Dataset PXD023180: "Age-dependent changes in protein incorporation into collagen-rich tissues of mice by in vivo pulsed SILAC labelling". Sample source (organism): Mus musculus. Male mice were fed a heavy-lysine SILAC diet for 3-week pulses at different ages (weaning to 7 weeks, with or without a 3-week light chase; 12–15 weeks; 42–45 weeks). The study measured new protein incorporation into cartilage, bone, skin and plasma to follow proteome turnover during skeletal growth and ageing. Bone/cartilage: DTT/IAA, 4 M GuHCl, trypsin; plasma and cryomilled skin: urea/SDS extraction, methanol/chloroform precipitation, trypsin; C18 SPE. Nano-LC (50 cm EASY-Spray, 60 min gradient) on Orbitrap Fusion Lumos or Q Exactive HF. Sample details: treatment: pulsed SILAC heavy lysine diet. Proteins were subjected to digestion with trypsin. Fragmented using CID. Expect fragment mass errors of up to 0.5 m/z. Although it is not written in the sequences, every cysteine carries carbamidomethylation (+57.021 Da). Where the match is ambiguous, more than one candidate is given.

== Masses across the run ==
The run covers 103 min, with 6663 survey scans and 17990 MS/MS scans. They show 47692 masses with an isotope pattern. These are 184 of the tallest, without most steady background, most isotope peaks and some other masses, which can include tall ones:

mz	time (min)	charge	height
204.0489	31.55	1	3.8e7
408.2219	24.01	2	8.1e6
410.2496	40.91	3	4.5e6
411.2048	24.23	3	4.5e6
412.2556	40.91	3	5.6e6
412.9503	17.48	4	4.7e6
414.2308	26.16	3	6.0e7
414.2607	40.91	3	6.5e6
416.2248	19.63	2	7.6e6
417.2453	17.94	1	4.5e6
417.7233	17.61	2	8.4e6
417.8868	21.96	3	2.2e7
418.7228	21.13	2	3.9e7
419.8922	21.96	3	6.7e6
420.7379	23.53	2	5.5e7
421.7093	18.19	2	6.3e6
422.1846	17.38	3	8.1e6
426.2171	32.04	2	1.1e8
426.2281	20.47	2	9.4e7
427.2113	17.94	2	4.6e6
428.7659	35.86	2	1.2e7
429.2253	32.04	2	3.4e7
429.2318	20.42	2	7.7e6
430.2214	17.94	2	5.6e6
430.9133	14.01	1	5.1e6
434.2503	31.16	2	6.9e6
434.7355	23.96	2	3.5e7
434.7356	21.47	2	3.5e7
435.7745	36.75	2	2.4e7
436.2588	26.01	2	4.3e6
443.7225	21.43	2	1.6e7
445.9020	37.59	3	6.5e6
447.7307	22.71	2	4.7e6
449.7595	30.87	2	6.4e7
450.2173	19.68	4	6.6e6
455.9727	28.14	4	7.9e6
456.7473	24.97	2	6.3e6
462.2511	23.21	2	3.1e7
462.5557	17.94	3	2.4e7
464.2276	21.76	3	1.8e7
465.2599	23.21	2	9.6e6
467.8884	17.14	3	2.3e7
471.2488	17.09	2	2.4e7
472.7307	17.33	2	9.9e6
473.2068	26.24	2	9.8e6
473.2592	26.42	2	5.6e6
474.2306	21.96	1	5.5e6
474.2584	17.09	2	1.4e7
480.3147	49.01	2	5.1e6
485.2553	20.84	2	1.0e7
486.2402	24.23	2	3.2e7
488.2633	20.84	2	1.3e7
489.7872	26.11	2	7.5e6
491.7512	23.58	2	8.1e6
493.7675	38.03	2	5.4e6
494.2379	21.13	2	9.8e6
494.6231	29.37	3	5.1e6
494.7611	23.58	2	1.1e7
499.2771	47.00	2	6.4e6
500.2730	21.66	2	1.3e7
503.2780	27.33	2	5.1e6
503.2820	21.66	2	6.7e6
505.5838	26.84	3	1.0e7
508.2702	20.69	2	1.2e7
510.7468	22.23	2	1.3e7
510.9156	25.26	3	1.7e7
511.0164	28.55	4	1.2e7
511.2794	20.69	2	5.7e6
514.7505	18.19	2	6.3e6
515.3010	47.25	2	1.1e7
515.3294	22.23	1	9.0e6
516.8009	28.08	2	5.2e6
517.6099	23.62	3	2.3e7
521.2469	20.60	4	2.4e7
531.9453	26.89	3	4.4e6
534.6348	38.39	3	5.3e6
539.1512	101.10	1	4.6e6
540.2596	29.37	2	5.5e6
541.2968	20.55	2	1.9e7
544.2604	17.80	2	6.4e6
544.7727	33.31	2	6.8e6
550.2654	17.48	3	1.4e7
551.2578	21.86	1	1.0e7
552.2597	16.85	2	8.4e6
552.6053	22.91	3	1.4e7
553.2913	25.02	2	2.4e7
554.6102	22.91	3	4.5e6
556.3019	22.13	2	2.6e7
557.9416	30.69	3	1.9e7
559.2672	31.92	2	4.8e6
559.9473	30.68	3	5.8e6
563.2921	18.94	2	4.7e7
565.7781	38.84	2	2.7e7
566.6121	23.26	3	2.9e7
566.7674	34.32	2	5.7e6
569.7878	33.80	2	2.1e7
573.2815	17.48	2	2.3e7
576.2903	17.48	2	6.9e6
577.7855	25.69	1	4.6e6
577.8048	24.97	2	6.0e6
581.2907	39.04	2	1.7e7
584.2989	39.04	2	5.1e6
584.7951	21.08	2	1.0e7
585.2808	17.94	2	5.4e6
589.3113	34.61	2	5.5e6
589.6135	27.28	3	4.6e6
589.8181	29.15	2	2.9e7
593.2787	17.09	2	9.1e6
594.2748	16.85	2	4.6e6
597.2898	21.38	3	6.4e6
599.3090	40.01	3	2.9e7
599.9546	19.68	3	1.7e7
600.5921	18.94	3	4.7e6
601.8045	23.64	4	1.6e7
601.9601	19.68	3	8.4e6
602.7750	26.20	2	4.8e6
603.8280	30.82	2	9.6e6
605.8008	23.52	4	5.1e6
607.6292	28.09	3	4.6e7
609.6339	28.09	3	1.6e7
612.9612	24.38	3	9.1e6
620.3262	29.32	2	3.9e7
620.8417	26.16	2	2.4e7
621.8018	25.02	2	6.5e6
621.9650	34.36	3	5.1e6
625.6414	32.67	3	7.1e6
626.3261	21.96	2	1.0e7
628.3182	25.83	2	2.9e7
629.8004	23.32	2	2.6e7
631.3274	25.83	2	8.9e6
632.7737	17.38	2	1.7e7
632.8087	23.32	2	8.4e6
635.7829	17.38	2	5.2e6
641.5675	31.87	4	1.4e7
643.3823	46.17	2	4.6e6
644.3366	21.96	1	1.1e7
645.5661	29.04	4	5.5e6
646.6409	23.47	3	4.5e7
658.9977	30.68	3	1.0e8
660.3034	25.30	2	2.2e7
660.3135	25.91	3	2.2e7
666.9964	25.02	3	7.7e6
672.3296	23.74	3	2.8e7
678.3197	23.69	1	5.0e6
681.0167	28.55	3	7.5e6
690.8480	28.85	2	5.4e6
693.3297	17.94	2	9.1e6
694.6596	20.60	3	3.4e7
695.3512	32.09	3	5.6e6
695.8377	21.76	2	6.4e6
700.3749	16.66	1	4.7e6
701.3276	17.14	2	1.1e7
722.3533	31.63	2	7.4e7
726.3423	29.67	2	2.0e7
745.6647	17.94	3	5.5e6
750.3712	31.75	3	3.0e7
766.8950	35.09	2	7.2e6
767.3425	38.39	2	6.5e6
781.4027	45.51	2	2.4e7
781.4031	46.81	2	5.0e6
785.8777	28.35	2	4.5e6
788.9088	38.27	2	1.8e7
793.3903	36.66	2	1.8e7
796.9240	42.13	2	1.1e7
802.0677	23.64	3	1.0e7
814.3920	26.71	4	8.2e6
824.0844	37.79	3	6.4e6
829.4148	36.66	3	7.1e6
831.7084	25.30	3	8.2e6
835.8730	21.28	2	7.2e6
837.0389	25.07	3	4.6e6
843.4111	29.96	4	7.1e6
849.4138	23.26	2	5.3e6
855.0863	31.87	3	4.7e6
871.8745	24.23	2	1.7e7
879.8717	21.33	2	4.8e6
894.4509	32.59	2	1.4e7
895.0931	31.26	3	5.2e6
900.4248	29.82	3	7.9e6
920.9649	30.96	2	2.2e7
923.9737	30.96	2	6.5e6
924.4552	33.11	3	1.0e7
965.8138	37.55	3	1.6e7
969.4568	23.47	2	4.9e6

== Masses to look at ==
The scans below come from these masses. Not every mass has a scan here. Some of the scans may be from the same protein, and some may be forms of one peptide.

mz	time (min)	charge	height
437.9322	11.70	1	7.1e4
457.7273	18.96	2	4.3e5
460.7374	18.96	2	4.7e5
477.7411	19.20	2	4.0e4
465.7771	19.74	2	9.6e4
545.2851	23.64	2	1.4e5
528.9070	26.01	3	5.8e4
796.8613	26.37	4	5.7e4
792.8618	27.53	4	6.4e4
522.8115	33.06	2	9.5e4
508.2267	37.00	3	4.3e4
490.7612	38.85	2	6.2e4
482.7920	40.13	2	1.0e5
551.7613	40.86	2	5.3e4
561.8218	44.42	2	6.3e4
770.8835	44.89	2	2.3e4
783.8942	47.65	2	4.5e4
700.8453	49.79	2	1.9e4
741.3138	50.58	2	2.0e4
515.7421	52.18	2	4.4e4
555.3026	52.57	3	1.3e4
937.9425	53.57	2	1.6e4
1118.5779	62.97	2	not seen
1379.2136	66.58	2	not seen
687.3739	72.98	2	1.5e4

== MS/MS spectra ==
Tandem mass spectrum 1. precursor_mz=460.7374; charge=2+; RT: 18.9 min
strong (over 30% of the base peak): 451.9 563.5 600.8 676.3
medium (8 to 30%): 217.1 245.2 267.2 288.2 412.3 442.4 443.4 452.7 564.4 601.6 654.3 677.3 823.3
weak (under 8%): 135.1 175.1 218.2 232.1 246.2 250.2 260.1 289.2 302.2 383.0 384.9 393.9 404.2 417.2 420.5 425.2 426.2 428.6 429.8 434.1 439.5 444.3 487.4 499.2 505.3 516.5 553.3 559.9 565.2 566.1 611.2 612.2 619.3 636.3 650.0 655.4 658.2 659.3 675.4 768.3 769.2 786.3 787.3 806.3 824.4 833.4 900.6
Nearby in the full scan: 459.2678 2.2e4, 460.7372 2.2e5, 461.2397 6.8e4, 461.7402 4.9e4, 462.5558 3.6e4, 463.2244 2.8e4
Peak labels: y2 (267.2), y3 (404.2), y4 (505.3), y5 (619.3), y6 (676.3), y7 (823.3), y7(2+) (412.3), b2 (245.2), b3 (302.2), b6 (654.3), b7 (768.3), y1-18 (135.1), y2-17 (250.2), y6-18 (658.2), y6-17 (659.3), y7-17 (806.3), b5-18 (499.2), a2 (217.1), precursor-18(2+) (451.9), precursor-17(2+) (452.7), b6 M+1 (655.4), y6 M+1 (677.3), y7 M+1 (824.4)
Top hit: PFGNTHNK(+6)
Assignment confidence: near certain, 99%
Source protein: Creatine kinase M-type (Ckm, P07310)

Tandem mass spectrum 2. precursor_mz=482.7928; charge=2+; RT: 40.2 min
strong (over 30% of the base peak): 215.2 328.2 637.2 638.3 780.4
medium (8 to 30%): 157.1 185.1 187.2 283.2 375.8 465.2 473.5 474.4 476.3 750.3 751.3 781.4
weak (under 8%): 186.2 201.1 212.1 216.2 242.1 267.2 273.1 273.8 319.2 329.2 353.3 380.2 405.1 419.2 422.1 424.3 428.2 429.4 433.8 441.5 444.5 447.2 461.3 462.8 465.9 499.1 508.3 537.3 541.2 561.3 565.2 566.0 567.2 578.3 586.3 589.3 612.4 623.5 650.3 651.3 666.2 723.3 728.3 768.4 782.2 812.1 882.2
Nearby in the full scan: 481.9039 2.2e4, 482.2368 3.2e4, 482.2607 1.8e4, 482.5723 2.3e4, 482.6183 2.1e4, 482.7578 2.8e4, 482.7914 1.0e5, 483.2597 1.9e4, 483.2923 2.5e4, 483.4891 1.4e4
Peak labels: y3 (353.3), y4 (424.3), y5 (537.3), y7 (723.3), y8 (780.4), b2 (185.1), b3 (242.1), b5 (428.2), b7 (612.4), a2 (157.1), y8 M+1 (781.4)
Top hit: AIGGELASIK(+6)
Assignment confidence: near certain, 99%
Source protein: Macrophage mannose receptor 1 (Mrc1, Q61830)

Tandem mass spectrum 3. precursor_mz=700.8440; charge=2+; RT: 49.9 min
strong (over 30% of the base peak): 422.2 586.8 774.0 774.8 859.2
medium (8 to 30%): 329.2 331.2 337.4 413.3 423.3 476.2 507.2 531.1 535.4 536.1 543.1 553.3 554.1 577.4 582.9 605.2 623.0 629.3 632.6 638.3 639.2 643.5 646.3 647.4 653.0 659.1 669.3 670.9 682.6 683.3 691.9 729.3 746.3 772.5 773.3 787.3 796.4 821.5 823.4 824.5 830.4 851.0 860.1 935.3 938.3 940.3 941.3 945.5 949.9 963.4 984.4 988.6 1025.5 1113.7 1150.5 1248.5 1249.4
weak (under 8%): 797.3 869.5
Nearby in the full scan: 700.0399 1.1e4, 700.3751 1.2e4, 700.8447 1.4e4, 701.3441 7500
Peak labels: y3 (413.3), y5 (629.3), y7 (823.4), y8 (938.3), y9 (1025.5), y10(2+) (586.8), y11(2+) (643.5), b7 (772.5), b8 (859.2), b11 (1248.5), precursor-18(2+) (691.9), y7 M+1 (824.5), b8 M+1 (860.1), b11 M+1 (1249.4)
Top hit: DLFSDGHSEFLK(+6)
Assignment confidence: near certain, 99%
Source protein: Protein disulfide-isomerase A3 (Pdia3, P27773)

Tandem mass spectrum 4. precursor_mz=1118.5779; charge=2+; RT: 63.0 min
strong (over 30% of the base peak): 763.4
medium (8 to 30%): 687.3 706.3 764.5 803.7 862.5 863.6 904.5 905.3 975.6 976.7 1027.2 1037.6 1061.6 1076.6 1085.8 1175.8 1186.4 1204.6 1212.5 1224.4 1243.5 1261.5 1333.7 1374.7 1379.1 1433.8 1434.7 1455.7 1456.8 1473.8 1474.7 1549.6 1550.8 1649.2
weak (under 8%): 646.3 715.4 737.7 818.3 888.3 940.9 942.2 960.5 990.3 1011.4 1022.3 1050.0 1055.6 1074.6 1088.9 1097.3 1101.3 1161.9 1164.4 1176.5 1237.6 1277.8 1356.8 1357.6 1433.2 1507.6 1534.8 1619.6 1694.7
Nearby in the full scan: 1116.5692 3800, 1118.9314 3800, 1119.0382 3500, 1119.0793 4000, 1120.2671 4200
Peak labels: y6 (706.3), y7 (763.4), y8 (862.5), y9 (975.6), y10 (1088.9), y11 (1175.8), y13 (1333.7), y15 (1549.6), b7 (687.3), b10 (960.5), b13 (1261.5), b14 (1374.7), b15 (1473.8), b10-18 (942.2), b13-18 (1243.5), b14-18 (1356.8), b15-18 (1455.7), b11 or y20(2+) (1061.6), y7 M+1 (764.5), y8 M+1 (863.6), y9 M+1 (976.7), b14-18 M+1 (1357.6), b15-18 M+1 (1456.8), b15 M+1 (1474.7)
Top hit: GGCEAIVDTGTSLLVGPVEEVK(+6)
Assignment confidence: near certain, 99%
Source protein: Cathepsin D (Ctsd, P18242)

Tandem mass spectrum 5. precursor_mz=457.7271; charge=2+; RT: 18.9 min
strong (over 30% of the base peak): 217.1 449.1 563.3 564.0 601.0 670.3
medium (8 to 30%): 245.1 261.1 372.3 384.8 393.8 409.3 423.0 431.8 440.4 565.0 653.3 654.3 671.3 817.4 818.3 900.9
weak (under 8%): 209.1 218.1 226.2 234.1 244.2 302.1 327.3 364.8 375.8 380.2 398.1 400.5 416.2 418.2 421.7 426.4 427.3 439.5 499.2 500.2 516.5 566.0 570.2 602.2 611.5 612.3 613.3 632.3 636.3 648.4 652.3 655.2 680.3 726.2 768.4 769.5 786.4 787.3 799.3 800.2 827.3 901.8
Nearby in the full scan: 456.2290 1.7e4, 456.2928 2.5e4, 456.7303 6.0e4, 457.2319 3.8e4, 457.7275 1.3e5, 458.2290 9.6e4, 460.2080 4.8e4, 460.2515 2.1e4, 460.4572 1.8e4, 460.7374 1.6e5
Compared with scan 1, this peptide measures about 6.02 Da lighter. Recurring here: scan 1's b2, b3, b6 and b7. Moved by the same mass, divided by the ion's charge: scan 1's y2 to 261.1, y5 to 613.3, y6 to 670.3, y7 to 817.4, y7(2+) to 409.3.
Peak labels: y2 (261.1), y5 (613.3), y6 (670.3), y7 (817.4), y7(2+) (409.3), b2 (245.1), b3 (302.1), b4 (416.2), b6 (654.3), b7 (768.4), b7(2+) (384.8), y2-17 (244.2), y3-18 (380.2), y6-18 (652.3), y6-17 (653.3), y7-18 (799.3), b6-18 (636.3), a2 (217.1), precursor-18(2+) (449.1), b6 M+1 (655.2), y6 M+1 (671.3), b7 M+1 (769.5), y7 M+1 (818.3)
Top hit: PFGNTHNK
Assignment confidence: near certain, 99%
Source protein: Creatine kinase M-type (Ckm, P07310)

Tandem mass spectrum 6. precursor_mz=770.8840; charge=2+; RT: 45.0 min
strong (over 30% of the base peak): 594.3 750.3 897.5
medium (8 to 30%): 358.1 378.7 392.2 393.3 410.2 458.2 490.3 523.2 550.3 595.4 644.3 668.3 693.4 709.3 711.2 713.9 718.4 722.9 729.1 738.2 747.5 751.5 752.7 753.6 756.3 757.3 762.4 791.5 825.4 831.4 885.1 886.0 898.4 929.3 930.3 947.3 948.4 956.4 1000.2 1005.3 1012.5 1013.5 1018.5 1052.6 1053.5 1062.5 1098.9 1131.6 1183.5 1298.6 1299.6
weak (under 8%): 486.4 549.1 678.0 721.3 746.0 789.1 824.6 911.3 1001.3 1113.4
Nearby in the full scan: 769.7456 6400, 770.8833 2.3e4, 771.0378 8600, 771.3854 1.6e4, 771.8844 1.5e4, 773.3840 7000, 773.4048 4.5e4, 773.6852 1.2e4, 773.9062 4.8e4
Peak labels: y3 (410.2), y4 (523.2), y5 (594.3), y6 (693.4), y7 (750.3), y8 (897.5), y9 (1012.5), y11 (1183.5), y12 (1298.6), b3 (358.1), b6 (644.3), b9 (947.3), b10 (1018.5), b11 (1131.6), y3-18 (392.2), b9-17 (930.3), b11-18 (1113.4), y5 M+1 (595.4), y7 M+1 (751.5), y8 M+1 (898.4), b9 M+1 (948.4), y9 M+1 (1013.5), y12 M+1 (1299.6)
Top hit: IEDGNDFGVAIQEK(+6)
Assignment confidence: near certain, 99%
Source protein: Proteasome activator complex subunit 2 (Psme2, P97372)

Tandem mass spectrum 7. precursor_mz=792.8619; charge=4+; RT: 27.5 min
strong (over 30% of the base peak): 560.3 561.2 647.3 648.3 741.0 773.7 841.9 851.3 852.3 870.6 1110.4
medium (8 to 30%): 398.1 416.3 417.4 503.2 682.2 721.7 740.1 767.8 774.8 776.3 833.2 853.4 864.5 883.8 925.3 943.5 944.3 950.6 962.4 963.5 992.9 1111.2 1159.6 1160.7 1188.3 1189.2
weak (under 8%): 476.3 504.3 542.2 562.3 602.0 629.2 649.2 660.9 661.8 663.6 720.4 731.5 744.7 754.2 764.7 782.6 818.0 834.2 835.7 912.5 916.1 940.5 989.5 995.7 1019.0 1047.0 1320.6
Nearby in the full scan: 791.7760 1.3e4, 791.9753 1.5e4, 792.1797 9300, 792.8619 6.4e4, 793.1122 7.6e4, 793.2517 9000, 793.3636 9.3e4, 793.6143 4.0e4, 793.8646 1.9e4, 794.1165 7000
Peak labels: y4 (416.3), y5 (503.2), y6 (560.3), y7 (647.3), y9 (851.3), y10 (950.6), y19(2+) (925.3), y20(2+) (989.5), y29(3+) (943.5), y30(3+) (962.4), b8 (720.4), b14 (1320.6), b14(2+) (660.9), b23(2+) (1110.4), b25(2+) (1188.3), b27(3+) (870.6), y6-18 (542.2), y7-18 (629.2), y4-18 or y8(2+) (398.1), b24(2+) or y24-18(2+) (1159.6), y5 M+1 (504.3), y6 M+1 (561.2), y7 M+1 (648.3), y9 M+1 (852.3)
Top hit: GPEGPPGKP(ox)GEDGEP(ox)GRNGNTGEVGFSGSP(ox)GAR
Assignment confidence: long shot, 25%
Other candidates: GPEGPP(ox)GKPGEDGEP(ox)GRNGNTGEVGFSGSP(ox)GAR [long shot, 5%]
Source protein: Collagen alpha-2(V) chain (Col5a2, Q3U962), if the peptide is right

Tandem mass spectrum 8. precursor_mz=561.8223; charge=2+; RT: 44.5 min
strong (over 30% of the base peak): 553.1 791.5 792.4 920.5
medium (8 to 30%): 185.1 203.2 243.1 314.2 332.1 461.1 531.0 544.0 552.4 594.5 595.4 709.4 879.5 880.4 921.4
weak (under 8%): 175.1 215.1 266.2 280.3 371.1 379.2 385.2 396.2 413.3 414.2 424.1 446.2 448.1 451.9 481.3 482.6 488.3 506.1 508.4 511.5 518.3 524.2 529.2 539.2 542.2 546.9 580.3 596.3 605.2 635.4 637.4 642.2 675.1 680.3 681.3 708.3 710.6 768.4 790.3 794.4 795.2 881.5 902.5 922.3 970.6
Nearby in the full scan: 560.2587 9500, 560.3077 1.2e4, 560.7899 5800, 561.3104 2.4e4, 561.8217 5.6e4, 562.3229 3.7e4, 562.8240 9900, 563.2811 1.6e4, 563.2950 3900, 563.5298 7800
Peak labels: y2 (266.2), y3 (379.2), y4 (508.4), y5 (595.4), y7 (791.5), y8 (920.5), y8(2+) (461.1), b2 (203.2), b3 (332.1), b9 (970.6), y8-18 (902.5), b2-18 (185.1), b3-18 (314.2), a2 (175.1), precursor-18(2+) (553.1), y5 M+1 (596.3), y7 M+1 (792.4), y8 M+1 (921.4)
Top hit: TTEPVSELLK(+6)
Assignment confidence: near certain, 99%
Source protein: Cathepsin D (Ctsd, P18242)

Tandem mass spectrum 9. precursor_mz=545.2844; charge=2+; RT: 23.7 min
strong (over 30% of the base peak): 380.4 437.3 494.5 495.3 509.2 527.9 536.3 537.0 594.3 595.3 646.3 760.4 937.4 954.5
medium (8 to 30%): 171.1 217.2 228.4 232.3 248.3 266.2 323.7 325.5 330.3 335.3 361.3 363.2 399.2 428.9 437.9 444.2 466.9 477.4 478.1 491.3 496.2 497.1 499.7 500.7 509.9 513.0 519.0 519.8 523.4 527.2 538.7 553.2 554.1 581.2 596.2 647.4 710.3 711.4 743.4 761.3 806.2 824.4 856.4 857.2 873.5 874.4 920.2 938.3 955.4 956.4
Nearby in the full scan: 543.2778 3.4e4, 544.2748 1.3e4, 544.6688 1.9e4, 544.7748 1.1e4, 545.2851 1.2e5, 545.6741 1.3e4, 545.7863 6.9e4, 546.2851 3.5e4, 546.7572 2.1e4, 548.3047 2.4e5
Peak labels: y2 (266.2), y4 (509.2), y5 (646.3), y5(2+) (323.7), y6 (760.4), y7 (873.5), y7(2+) (437.3), b2 (217.2), b4 (444.2), b5 (581.2), b6 (710.3), b7 (824.4), b8 (937.4), y3-17 (363.2), y4-18 (491.3), y6-17 (743.4), precursor-18(2+) (536.3), y5 M+1 (647.4), b6 M+1 (711.4), y6 M+1 (761.3), y7 M+1 (874.4), b8 M+1 (938.3)
Top hit: TDLNHENLK(+6)
Assignment confidence: near certain, 99%
Source protein: Creatine kinase M-type (Ckm, P07310)

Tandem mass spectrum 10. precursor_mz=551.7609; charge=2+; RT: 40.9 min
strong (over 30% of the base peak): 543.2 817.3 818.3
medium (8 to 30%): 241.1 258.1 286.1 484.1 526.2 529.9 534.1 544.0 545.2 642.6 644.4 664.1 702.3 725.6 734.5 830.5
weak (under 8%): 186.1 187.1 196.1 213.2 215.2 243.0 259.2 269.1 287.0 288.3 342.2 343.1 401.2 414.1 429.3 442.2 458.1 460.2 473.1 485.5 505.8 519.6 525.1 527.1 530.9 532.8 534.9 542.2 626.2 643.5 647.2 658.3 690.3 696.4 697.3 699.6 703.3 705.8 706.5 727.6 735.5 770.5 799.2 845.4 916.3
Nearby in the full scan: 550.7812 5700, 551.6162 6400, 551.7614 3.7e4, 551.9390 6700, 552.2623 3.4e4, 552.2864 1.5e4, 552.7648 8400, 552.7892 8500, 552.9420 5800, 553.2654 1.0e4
Peak labels: y3 (429.3), y6 (702.3), y7 (817.3), b2 (286.1), b3 (401.2), b4 (458.1), y4-18 (526.2), y7-18 (799.2), a2 (258.1), y6 M+1 (703.3), y7 M+1 (818.3)
Top hit: WVDGTDFEK(+6)
Assignment confidence: near certain, 99%
Source protein: C-type lectin domain family 10 member A (Clec10a, P49300)

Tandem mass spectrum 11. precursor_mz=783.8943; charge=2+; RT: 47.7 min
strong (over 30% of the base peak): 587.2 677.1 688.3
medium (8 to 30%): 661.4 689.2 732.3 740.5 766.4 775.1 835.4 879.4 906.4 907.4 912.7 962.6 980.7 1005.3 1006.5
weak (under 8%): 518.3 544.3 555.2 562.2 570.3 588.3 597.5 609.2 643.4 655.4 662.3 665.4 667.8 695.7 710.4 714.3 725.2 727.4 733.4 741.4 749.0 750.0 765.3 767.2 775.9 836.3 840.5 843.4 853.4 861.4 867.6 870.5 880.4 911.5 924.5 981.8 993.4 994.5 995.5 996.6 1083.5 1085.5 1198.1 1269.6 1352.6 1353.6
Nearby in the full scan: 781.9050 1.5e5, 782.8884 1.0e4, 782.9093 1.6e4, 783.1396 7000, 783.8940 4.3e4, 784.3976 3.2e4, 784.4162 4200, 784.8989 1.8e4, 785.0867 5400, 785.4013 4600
Peak labels: y5 (587.2), y6 (688.3), y7 (835.4), y8 (906.4), y9 (1005.3), y12 (1352.6), y12(2+) (677.1), b5 (562.2), b6 (661.4), b7 (732.3), b8 (879.4), b5-18 (544.3), b6-18 (643.4), b7-18 (714.3), b8-18 (861.4), b9-18 (962.6), precursor-18(2+) (775.1), y5 M+1 (588.3), b6 M+1 (662.3), y6 M+1 (689.2), b7 M+1 (733.4), y7 M+1 (836.3), b8 M+1 (880.4), y8 M+1 (907.4), y9 M+1 (1006.5), y12 M+1 (1353.6)
Top hit: ITPSYVAFTPEGER
Assignment confidence: near certain, 99%
Source protein: Endoplasmic reticulum chaperone BiP (Hspa5, P20029)

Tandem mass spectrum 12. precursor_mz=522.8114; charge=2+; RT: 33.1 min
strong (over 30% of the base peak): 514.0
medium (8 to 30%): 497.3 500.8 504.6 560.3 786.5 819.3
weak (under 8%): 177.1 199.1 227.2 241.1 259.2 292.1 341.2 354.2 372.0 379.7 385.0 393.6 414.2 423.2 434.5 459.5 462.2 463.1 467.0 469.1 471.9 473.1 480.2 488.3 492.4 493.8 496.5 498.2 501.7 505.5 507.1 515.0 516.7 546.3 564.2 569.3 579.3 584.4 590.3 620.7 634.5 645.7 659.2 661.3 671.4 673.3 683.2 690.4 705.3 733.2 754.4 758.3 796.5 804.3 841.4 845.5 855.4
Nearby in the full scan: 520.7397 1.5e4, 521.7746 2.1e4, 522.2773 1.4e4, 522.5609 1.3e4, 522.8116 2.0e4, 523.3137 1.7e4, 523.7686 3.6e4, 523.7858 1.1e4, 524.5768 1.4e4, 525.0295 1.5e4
Peak labels: y4 (560.3), y5 (673.3), y6 (786.5), b6 (758.3), b2-18 (241.1), b3-18 (354.2), precursor-18(2+) (514.0)
Top hit: EELLCLK(+6)K(+6)
Assignment confidence: very likely, 85%
Other candidates: EELICLK(+6)K(+6) [long shot, 10%]
Source protein: Keratin, type I cuticular Ha4 (Krt34, Q9D646) (or a close relative)

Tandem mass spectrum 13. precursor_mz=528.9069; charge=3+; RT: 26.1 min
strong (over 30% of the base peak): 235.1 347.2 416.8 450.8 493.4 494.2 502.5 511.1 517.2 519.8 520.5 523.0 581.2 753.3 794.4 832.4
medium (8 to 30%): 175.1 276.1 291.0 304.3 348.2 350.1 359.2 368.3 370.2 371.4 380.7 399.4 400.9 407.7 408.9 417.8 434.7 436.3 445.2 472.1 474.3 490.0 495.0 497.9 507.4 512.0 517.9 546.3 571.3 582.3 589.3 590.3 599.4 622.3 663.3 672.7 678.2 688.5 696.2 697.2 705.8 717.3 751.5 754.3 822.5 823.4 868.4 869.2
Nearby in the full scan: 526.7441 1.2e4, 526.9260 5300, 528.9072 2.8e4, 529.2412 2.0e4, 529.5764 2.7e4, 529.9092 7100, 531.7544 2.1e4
Peak labels: y1 (175.1), y3 (347.2), y4 (494.2), y5 (581.2), y6 (696.2), y7 (753.3), y8 (868.4), y8(2+) (434.7), b4 (474.3), b5 (589.3), b6 (717.3), b6(2+) (359.2), b7 (832.4), b7(2+) (416.8), b8(2+) (445.2), b9(2+) (502.5), b10(2+) (546.3), b13(2+) (705.8), y6-18 (678.2), b5-18 (571.3), b8-18(2+) (436.3), y2 or a2 (276.1), precursor-18(3+) (523.0), y5 M+1 (582.3), b5 M+1 (590.3), y7 M+1 (754.3)
Top hit: FRVADQDGDSM(ox)ATR
Assignment confidence: near certain, 99%
Source protein: Reticulocalbin-3 (Rcn3, Q8BH97)

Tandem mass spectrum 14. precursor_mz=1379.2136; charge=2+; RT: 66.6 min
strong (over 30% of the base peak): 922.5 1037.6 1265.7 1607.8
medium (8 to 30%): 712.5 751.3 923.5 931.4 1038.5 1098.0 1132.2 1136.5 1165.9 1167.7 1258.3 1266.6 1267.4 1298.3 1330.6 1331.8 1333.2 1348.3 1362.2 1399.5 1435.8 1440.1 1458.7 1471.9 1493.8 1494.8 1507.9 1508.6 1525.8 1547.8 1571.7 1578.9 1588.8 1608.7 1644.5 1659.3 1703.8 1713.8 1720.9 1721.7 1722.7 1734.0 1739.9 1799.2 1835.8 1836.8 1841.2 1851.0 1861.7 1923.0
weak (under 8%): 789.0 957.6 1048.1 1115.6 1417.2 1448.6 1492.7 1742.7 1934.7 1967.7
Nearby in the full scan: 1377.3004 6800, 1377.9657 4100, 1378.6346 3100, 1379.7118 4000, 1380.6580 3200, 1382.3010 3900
Peak labels: y6 (712.5), y8 (922.5), y9 (1037.6), y10 (1136.5), y11 (1265.7), y13 (1493.8), y14 (1607.8), y15 (1720.9), b14 (1492.7), b17 (1835.8), b16-17 or y15-17 (1703.8), y8 M+1 (923.5), y9 M+1 (1038.5), y11 M+1 (1266.6), y13 M+1 (1494.8), y14 M+1 (1608.7), b17 M+1 (1836.8)
Top hit: IVYTSADGTEINEVEVDPITTFPLK(+6)
Assignment confidence: very likely, 90%
Source protein: Collagen alpha-1(XIV) chain (Col14a1, Q80X19)

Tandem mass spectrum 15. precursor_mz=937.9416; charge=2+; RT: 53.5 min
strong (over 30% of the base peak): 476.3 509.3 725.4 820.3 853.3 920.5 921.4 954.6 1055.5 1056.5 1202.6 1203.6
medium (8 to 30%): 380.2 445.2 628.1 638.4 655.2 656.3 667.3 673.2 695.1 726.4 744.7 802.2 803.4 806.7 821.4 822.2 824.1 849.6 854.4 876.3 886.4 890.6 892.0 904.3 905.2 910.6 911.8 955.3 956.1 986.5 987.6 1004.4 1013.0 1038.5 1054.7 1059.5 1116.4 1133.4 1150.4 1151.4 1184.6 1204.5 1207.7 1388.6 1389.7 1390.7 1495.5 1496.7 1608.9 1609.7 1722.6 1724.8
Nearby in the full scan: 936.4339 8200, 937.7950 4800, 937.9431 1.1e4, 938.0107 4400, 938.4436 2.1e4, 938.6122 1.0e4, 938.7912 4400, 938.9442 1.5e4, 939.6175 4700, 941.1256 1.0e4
Peak labels: y3 (380.2), y4 (509.3), y5 (638.4), y6 (725.4), y7 (853.3), y8 (954.6), y9 (1055.5), y10 (1202.6), y11 (1388.6), y11(2+) (695.1), y13(2+) (824.1), b5 (673.2), b6 (820.3), b9 (1150.4), b12 (1495.5), b14 (1722.6), y9-17 (1038.5), y10-18 (1184.6), b5-18 (655.2), b8-18 (1004.4), b9-17 (1133.4), y6 M+1 (726.4), y7 M+1 (854.4), y9 M+1 (1056.5), b9 M+1 (1151.4), y10 M+1 (1203.6)
Top hit: EVEEWFTTQSEELNK(+6)
Assignment confidence: near certain, 99%
Source protein: Keratin, type I cuticular Ha4 (Krt34, Q9D646) (or a close relative)

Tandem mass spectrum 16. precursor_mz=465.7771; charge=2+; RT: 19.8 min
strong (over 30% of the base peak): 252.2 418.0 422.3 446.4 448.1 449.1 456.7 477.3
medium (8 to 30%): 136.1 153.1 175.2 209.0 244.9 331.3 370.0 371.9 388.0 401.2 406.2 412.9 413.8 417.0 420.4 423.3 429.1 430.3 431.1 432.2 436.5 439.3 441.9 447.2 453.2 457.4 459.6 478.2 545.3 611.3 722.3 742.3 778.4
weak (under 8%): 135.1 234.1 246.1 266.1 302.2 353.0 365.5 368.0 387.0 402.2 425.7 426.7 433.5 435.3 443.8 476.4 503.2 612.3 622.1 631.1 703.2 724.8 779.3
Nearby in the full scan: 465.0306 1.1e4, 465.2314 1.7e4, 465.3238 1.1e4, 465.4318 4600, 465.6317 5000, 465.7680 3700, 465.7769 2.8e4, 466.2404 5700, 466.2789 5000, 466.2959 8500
Peak labels: y1 (153.1), y4 (477.3), y5 (611.3), y6 (742.3), y6(2+) (371.9), y7(2+) (422.3), b7 (778.4), y1-18 (135.1), y1-17 (136.1), b3-18 (302.2), precursor-18(2+) (456.7), y5 M+1 (612.3), b7 M+1 (779.3)
Top hit: STMK(+6)PVQK(+6)
Assignment confidence: near certain, 98%
Source protein: Endoplasmic reticulum chaperone BiP (Hspa5, P20029)

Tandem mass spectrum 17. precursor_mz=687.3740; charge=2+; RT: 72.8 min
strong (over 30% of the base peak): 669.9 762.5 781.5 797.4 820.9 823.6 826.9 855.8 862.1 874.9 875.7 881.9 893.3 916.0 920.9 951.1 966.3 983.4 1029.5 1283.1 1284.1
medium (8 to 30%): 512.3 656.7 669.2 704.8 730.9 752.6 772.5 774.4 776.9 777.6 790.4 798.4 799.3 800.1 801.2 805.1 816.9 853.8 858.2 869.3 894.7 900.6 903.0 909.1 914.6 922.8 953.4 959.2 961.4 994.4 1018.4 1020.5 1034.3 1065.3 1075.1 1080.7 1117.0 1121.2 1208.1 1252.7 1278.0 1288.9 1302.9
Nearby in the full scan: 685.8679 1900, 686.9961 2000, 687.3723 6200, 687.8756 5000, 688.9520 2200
Peak labels: none made
Top hit: not identified

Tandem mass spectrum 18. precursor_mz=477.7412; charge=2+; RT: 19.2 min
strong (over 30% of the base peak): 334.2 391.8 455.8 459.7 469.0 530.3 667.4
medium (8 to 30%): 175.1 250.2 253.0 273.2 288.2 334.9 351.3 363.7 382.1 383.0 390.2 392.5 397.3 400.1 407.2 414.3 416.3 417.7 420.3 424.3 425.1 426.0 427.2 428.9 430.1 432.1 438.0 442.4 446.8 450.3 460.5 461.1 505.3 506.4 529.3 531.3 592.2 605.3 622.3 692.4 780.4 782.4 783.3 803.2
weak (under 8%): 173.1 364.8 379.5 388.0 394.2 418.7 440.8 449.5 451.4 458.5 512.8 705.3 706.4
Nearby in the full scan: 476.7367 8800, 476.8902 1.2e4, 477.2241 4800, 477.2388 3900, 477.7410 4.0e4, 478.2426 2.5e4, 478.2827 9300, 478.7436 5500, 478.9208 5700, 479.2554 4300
Peak labels: y1 (175.1), y3 (416.3), y4 (530.3), y5 (667.4), y6 (782.4), y6(2+) (391.8), y7(2+) (427.2), b2 (173.1), b4 (425.1), b7 (780.4), b4-18 (407.2), b3 or y2 (288.2), y5(2+) or b6(2+) (334.2), precursor-18(2+) (469.0), y4 M+1 (531.3)
Top hit: TADHNQLR
Assignment confidence: near certain, 99%
Source protein: Plakophilin-3 (Pkp3, Q9QY23)

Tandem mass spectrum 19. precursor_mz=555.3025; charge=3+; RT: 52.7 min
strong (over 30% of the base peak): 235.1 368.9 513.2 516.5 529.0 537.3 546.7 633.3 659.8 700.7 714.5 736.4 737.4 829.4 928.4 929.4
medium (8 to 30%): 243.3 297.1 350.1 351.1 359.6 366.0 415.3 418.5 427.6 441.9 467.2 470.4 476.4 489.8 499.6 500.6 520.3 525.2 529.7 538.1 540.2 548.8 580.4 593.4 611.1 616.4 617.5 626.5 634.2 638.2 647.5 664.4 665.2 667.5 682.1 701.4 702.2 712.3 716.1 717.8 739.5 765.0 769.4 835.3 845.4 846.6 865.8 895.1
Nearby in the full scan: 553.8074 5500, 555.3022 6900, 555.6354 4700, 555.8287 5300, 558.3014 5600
Peak labels: y4 (540.2), y6 (736.4), y7 (835.3), y7(2+) (418.5), y9(2+) (516.5), b5 (633.3), b7 (829.4), b7(2+) (415.3), b8 (928.4), b9(2+) (513.2), b6-18 (712.3), y6(2+) or b3 (368.9), b5 M+1 (634.2), b8 M+1 (929.4)
Top hit: DRPTYPVVPVHLDR
Assignment confidence: near certain, 99%
Source protein: Ribonuclease 2B (Rnase2b, O35292)

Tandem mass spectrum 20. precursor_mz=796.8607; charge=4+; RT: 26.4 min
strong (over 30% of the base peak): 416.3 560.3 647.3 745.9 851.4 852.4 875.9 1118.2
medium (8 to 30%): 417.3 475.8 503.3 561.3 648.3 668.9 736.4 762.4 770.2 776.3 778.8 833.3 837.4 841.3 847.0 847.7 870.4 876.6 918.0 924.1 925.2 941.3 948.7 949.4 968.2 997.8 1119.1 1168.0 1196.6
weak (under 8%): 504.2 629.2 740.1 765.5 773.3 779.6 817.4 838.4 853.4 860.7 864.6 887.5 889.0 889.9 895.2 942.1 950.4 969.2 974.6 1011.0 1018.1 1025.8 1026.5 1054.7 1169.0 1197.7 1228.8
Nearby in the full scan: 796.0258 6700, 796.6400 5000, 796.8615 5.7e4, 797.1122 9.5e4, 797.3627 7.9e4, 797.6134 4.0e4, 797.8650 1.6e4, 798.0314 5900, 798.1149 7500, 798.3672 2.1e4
Peak labels: y4 (416.3), y5 (503.3), y6 (560.3), y7 (647.3), y9 (851.4), y10(2+) (475.8), y21(2+) (1018.1), b8 (736.4), b14(2+) (668.9), b23(2+) (1118.2), b23(3+) (745.9), b24(3+) (778.8), b26(3+) (847.0), b27(3+) (875.9), y8-18 (776.3), y4 M+1 (417.3), y5 M+1 (504.2), y6 M+1 (561.3), y7 M+1 (648.3), y9 M+1 (852.4)
Top hit: GPEGPP(ox)GKP(ox)GEDGEP(ox)GRNGNTGEVGFSGSP(ox)GAR
Assignment confidence: long shot, 35%
Source protein: Collagen alpha-2(V) chain (Col5a2, Q3U962), if the peptide is right

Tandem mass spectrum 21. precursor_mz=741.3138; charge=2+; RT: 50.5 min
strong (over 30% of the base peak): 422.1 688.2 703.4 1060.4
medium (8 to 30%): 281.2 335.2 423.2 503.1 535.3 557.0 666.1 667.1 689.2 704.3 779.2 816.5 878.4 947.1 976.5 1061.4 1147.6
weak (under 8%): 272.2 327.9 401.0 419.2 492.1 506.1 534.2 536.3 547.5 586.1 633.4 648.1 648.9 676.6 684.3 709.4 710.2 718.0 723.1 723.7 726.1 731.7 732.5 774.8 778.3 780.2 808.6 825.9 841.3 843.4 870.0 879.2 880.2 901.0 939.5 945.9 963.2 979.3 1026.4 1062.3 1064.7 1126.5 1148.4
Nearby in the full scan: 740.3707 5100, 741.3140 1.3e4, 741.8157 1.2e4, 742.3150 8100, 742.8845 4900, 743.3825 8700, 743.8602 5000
Peak labels: y2 (335.2), y3 (422.1), y4 (535.3), y6 (703.4), y7 (816.5), y8 (976.5), b3 (419.2), b4 (506.1), b5 (666.1), b6 (779.2), b9 (1060.4), b10 (1147.6), b5-18 (648.1), y3 M+1 (423.2), y4 M+1 (536.3), y6 M+1 (704.3), b6 M+1 (780.2), b9 M+1 (1061.4)
Top hit: (ac)-SCESCLPALSCR
Assignment confidence: near certain, 99%
Source protein: Keratin, type I cuticular Ha4 (Krt34, Q9D646) (or a close relative)

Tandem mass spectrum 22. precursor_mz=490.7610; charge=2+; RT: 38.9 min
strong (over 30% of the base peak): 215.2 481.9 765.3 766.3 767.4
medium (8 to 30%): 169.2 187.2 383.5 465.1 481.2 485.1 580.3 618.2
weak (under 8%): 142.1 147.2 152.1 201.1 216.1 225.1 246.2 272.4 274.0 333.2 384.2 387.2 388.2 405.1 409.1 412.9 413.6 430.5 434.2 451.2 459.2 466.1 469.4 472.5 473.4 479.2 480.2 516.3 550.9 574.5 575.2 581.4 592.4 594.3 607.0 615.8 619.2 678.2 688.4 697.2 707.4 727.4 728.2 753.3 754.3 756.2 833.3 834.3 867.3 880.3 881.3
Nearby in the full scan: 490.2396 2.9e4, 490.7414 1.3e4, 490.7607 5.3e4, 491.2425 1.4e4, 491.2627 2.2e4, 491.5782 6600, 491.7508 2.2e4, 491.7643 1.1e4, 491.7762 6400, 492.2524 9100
Peak labels: y5 (465.1), y6 (580.3), y7 (766.3), b2 (215.2), b4 (516.3), a2 (187.2), precursor-18(2+) (481.9), y5 M+1 (466.1), y6 M+1 (581.4), y7 M+1 (767.4)
Top hit: LTWDPASGK(+6)
Assignment confidence: very likely, 95%
Source protein: Collagen alpha-1(XIV) chain (Col14a1, Q80X19)

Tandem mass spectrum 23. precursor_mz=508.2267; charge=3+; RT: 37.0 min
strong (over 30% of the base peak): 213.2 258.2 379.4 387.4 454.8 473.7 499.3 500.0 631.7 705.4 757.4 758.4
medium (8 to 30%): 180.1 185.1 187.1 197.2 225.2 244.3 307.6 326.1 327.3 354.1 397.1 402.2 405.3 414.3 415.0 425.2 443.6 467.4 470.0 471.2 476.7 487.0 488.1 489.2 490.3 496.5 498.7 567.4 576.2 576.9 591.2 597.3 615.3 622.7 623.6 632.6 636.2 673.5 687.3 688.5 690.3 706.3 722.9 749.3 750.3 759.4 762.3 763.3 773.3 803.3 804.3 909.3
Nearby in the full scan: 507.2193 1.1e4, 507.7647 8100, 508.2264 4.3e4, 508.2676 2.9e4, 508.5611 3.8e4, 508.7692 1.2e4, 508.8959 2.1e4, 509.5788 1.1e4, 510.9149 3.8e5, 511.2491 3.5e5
Peak labels: y4 (576.2), y7 (909.3), y9(2+) (567.4), y10(2+) (631.7), b5(2+) (307.6), y5-18 (687.3), y5 or y11(2+) (705.4)
Top hit: LM(ox)ESHGFEEYMK(+6)
Assignment confidence: toss-up, 50%
Source protein: Fatty acid-binding protein 5 (Fabp5, Q05816), if the peptide is right

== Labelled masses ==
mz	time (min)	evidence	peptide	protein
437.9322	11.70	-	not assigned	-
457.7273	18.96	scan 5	PFGNTHNK	Ckm
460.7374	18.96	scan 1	PFGNTHNK(+6)	Ckm
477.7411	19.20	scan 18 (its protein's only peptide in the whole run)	TADHNQLR	Pkp3 (rests on one peptide)
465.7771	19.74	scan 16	STMK(+6)PVQK(+6)	Hspa5
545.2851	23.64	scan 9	TDLNHENLK(+6)	Ckm
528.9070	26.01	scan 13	FRVADQDGDSM(ox)ATR	Rcn3
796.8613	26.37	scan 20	GPEGPP(ox)GKP(ox)GEDGEP(ox)GRNGNTGEVGFSGSP(ox)GAR (only a guess)	Col5a2, if the peptide is right
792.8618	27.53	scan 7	GPEGPPGKP(ox)GEDGEP(ox)GRNGNTGEVGFSGSP(ox)GAR (only a guess)	Col5a2, if the peptide is right
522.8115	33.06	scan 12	EELLCLK(+6)K(+6)	Krt34 (or a close relative)
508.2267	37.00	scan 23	LM(ox)ESHGFEEYMK(+6) (only a guess)	Fabp5, if the peptide is right
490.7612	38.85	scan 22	LTWDPASGK(+6)	Col14a1
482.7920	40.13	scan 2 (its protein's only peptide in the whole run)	AIGGELASIK(+6)	Mrc1 (rests on one peptide)
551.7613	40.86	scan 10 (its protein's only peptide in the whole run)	WVDGTDFEK(+6)	Clec10a (rests on one peptide)
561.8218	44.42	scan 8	TTEPVSELLK(+6)	Ctsd
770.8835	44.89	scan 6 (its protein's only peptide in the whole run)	IEDGNDFGVAIQEK(+6)	Psme2 (rests on one peptide)
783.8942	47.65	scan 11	ITPSYVAFTPEGER	Hspa5
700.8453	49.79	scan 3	DLFSDGHSEFLK(+6)	Pdia3
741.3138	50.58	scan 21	(ac)-SCESCLPALSCR	Krt34 (or a close relative)
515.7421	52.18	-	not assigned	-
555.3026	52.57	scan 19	DRPTYPVVPVHLDR	Rnase2b
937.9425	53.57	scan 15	EVEEWFTTQSEELNK(+6)	Krt34 (or a close relative)
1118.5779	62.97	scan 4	GGCEAIVDTGTSLLVGPVEEVK(+6)	Ctsd
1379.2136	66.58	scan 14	IVYTSADGTEINEVEVDPITTFPLK(+6)	Col14a1
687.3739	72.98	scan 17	not assigned	-

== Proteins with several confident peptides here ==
- Scans 1, 5 and 9: 2 peptides of Creatine kinase M-type (Ckm, P07310). These scans cover residues 2-9 and 108-116 of its 381 residues.
- Scans 4 and 8: 2 peptides of Cathepsin D (Ctsd, P18242). These scans cover residues 63-72 and 286-307 of its 410 residues.
- Scans 11 and 16: 2 peptides of Endoplasmic reticulum chaperone BiP (Hspa5, P20029). These scans cover residues 62-75 and 338-345 of its 655 residues.
- Scans 12, 15 and 21: 3 peptides of Keratin, type I cuticular Ha4 (Krt34, Q9D646). These scans cover residues 2-13, 185-192 and 242-256 of its 392 residues. 1 of the peptides could also come from a close relative.
- Scans 14 and 22: 2 peptides of Collagen alpha-1(XIV) chain (Col14a1, Q80X19). These scans cover residues 554-562 and 568-592 of its 1797 residues.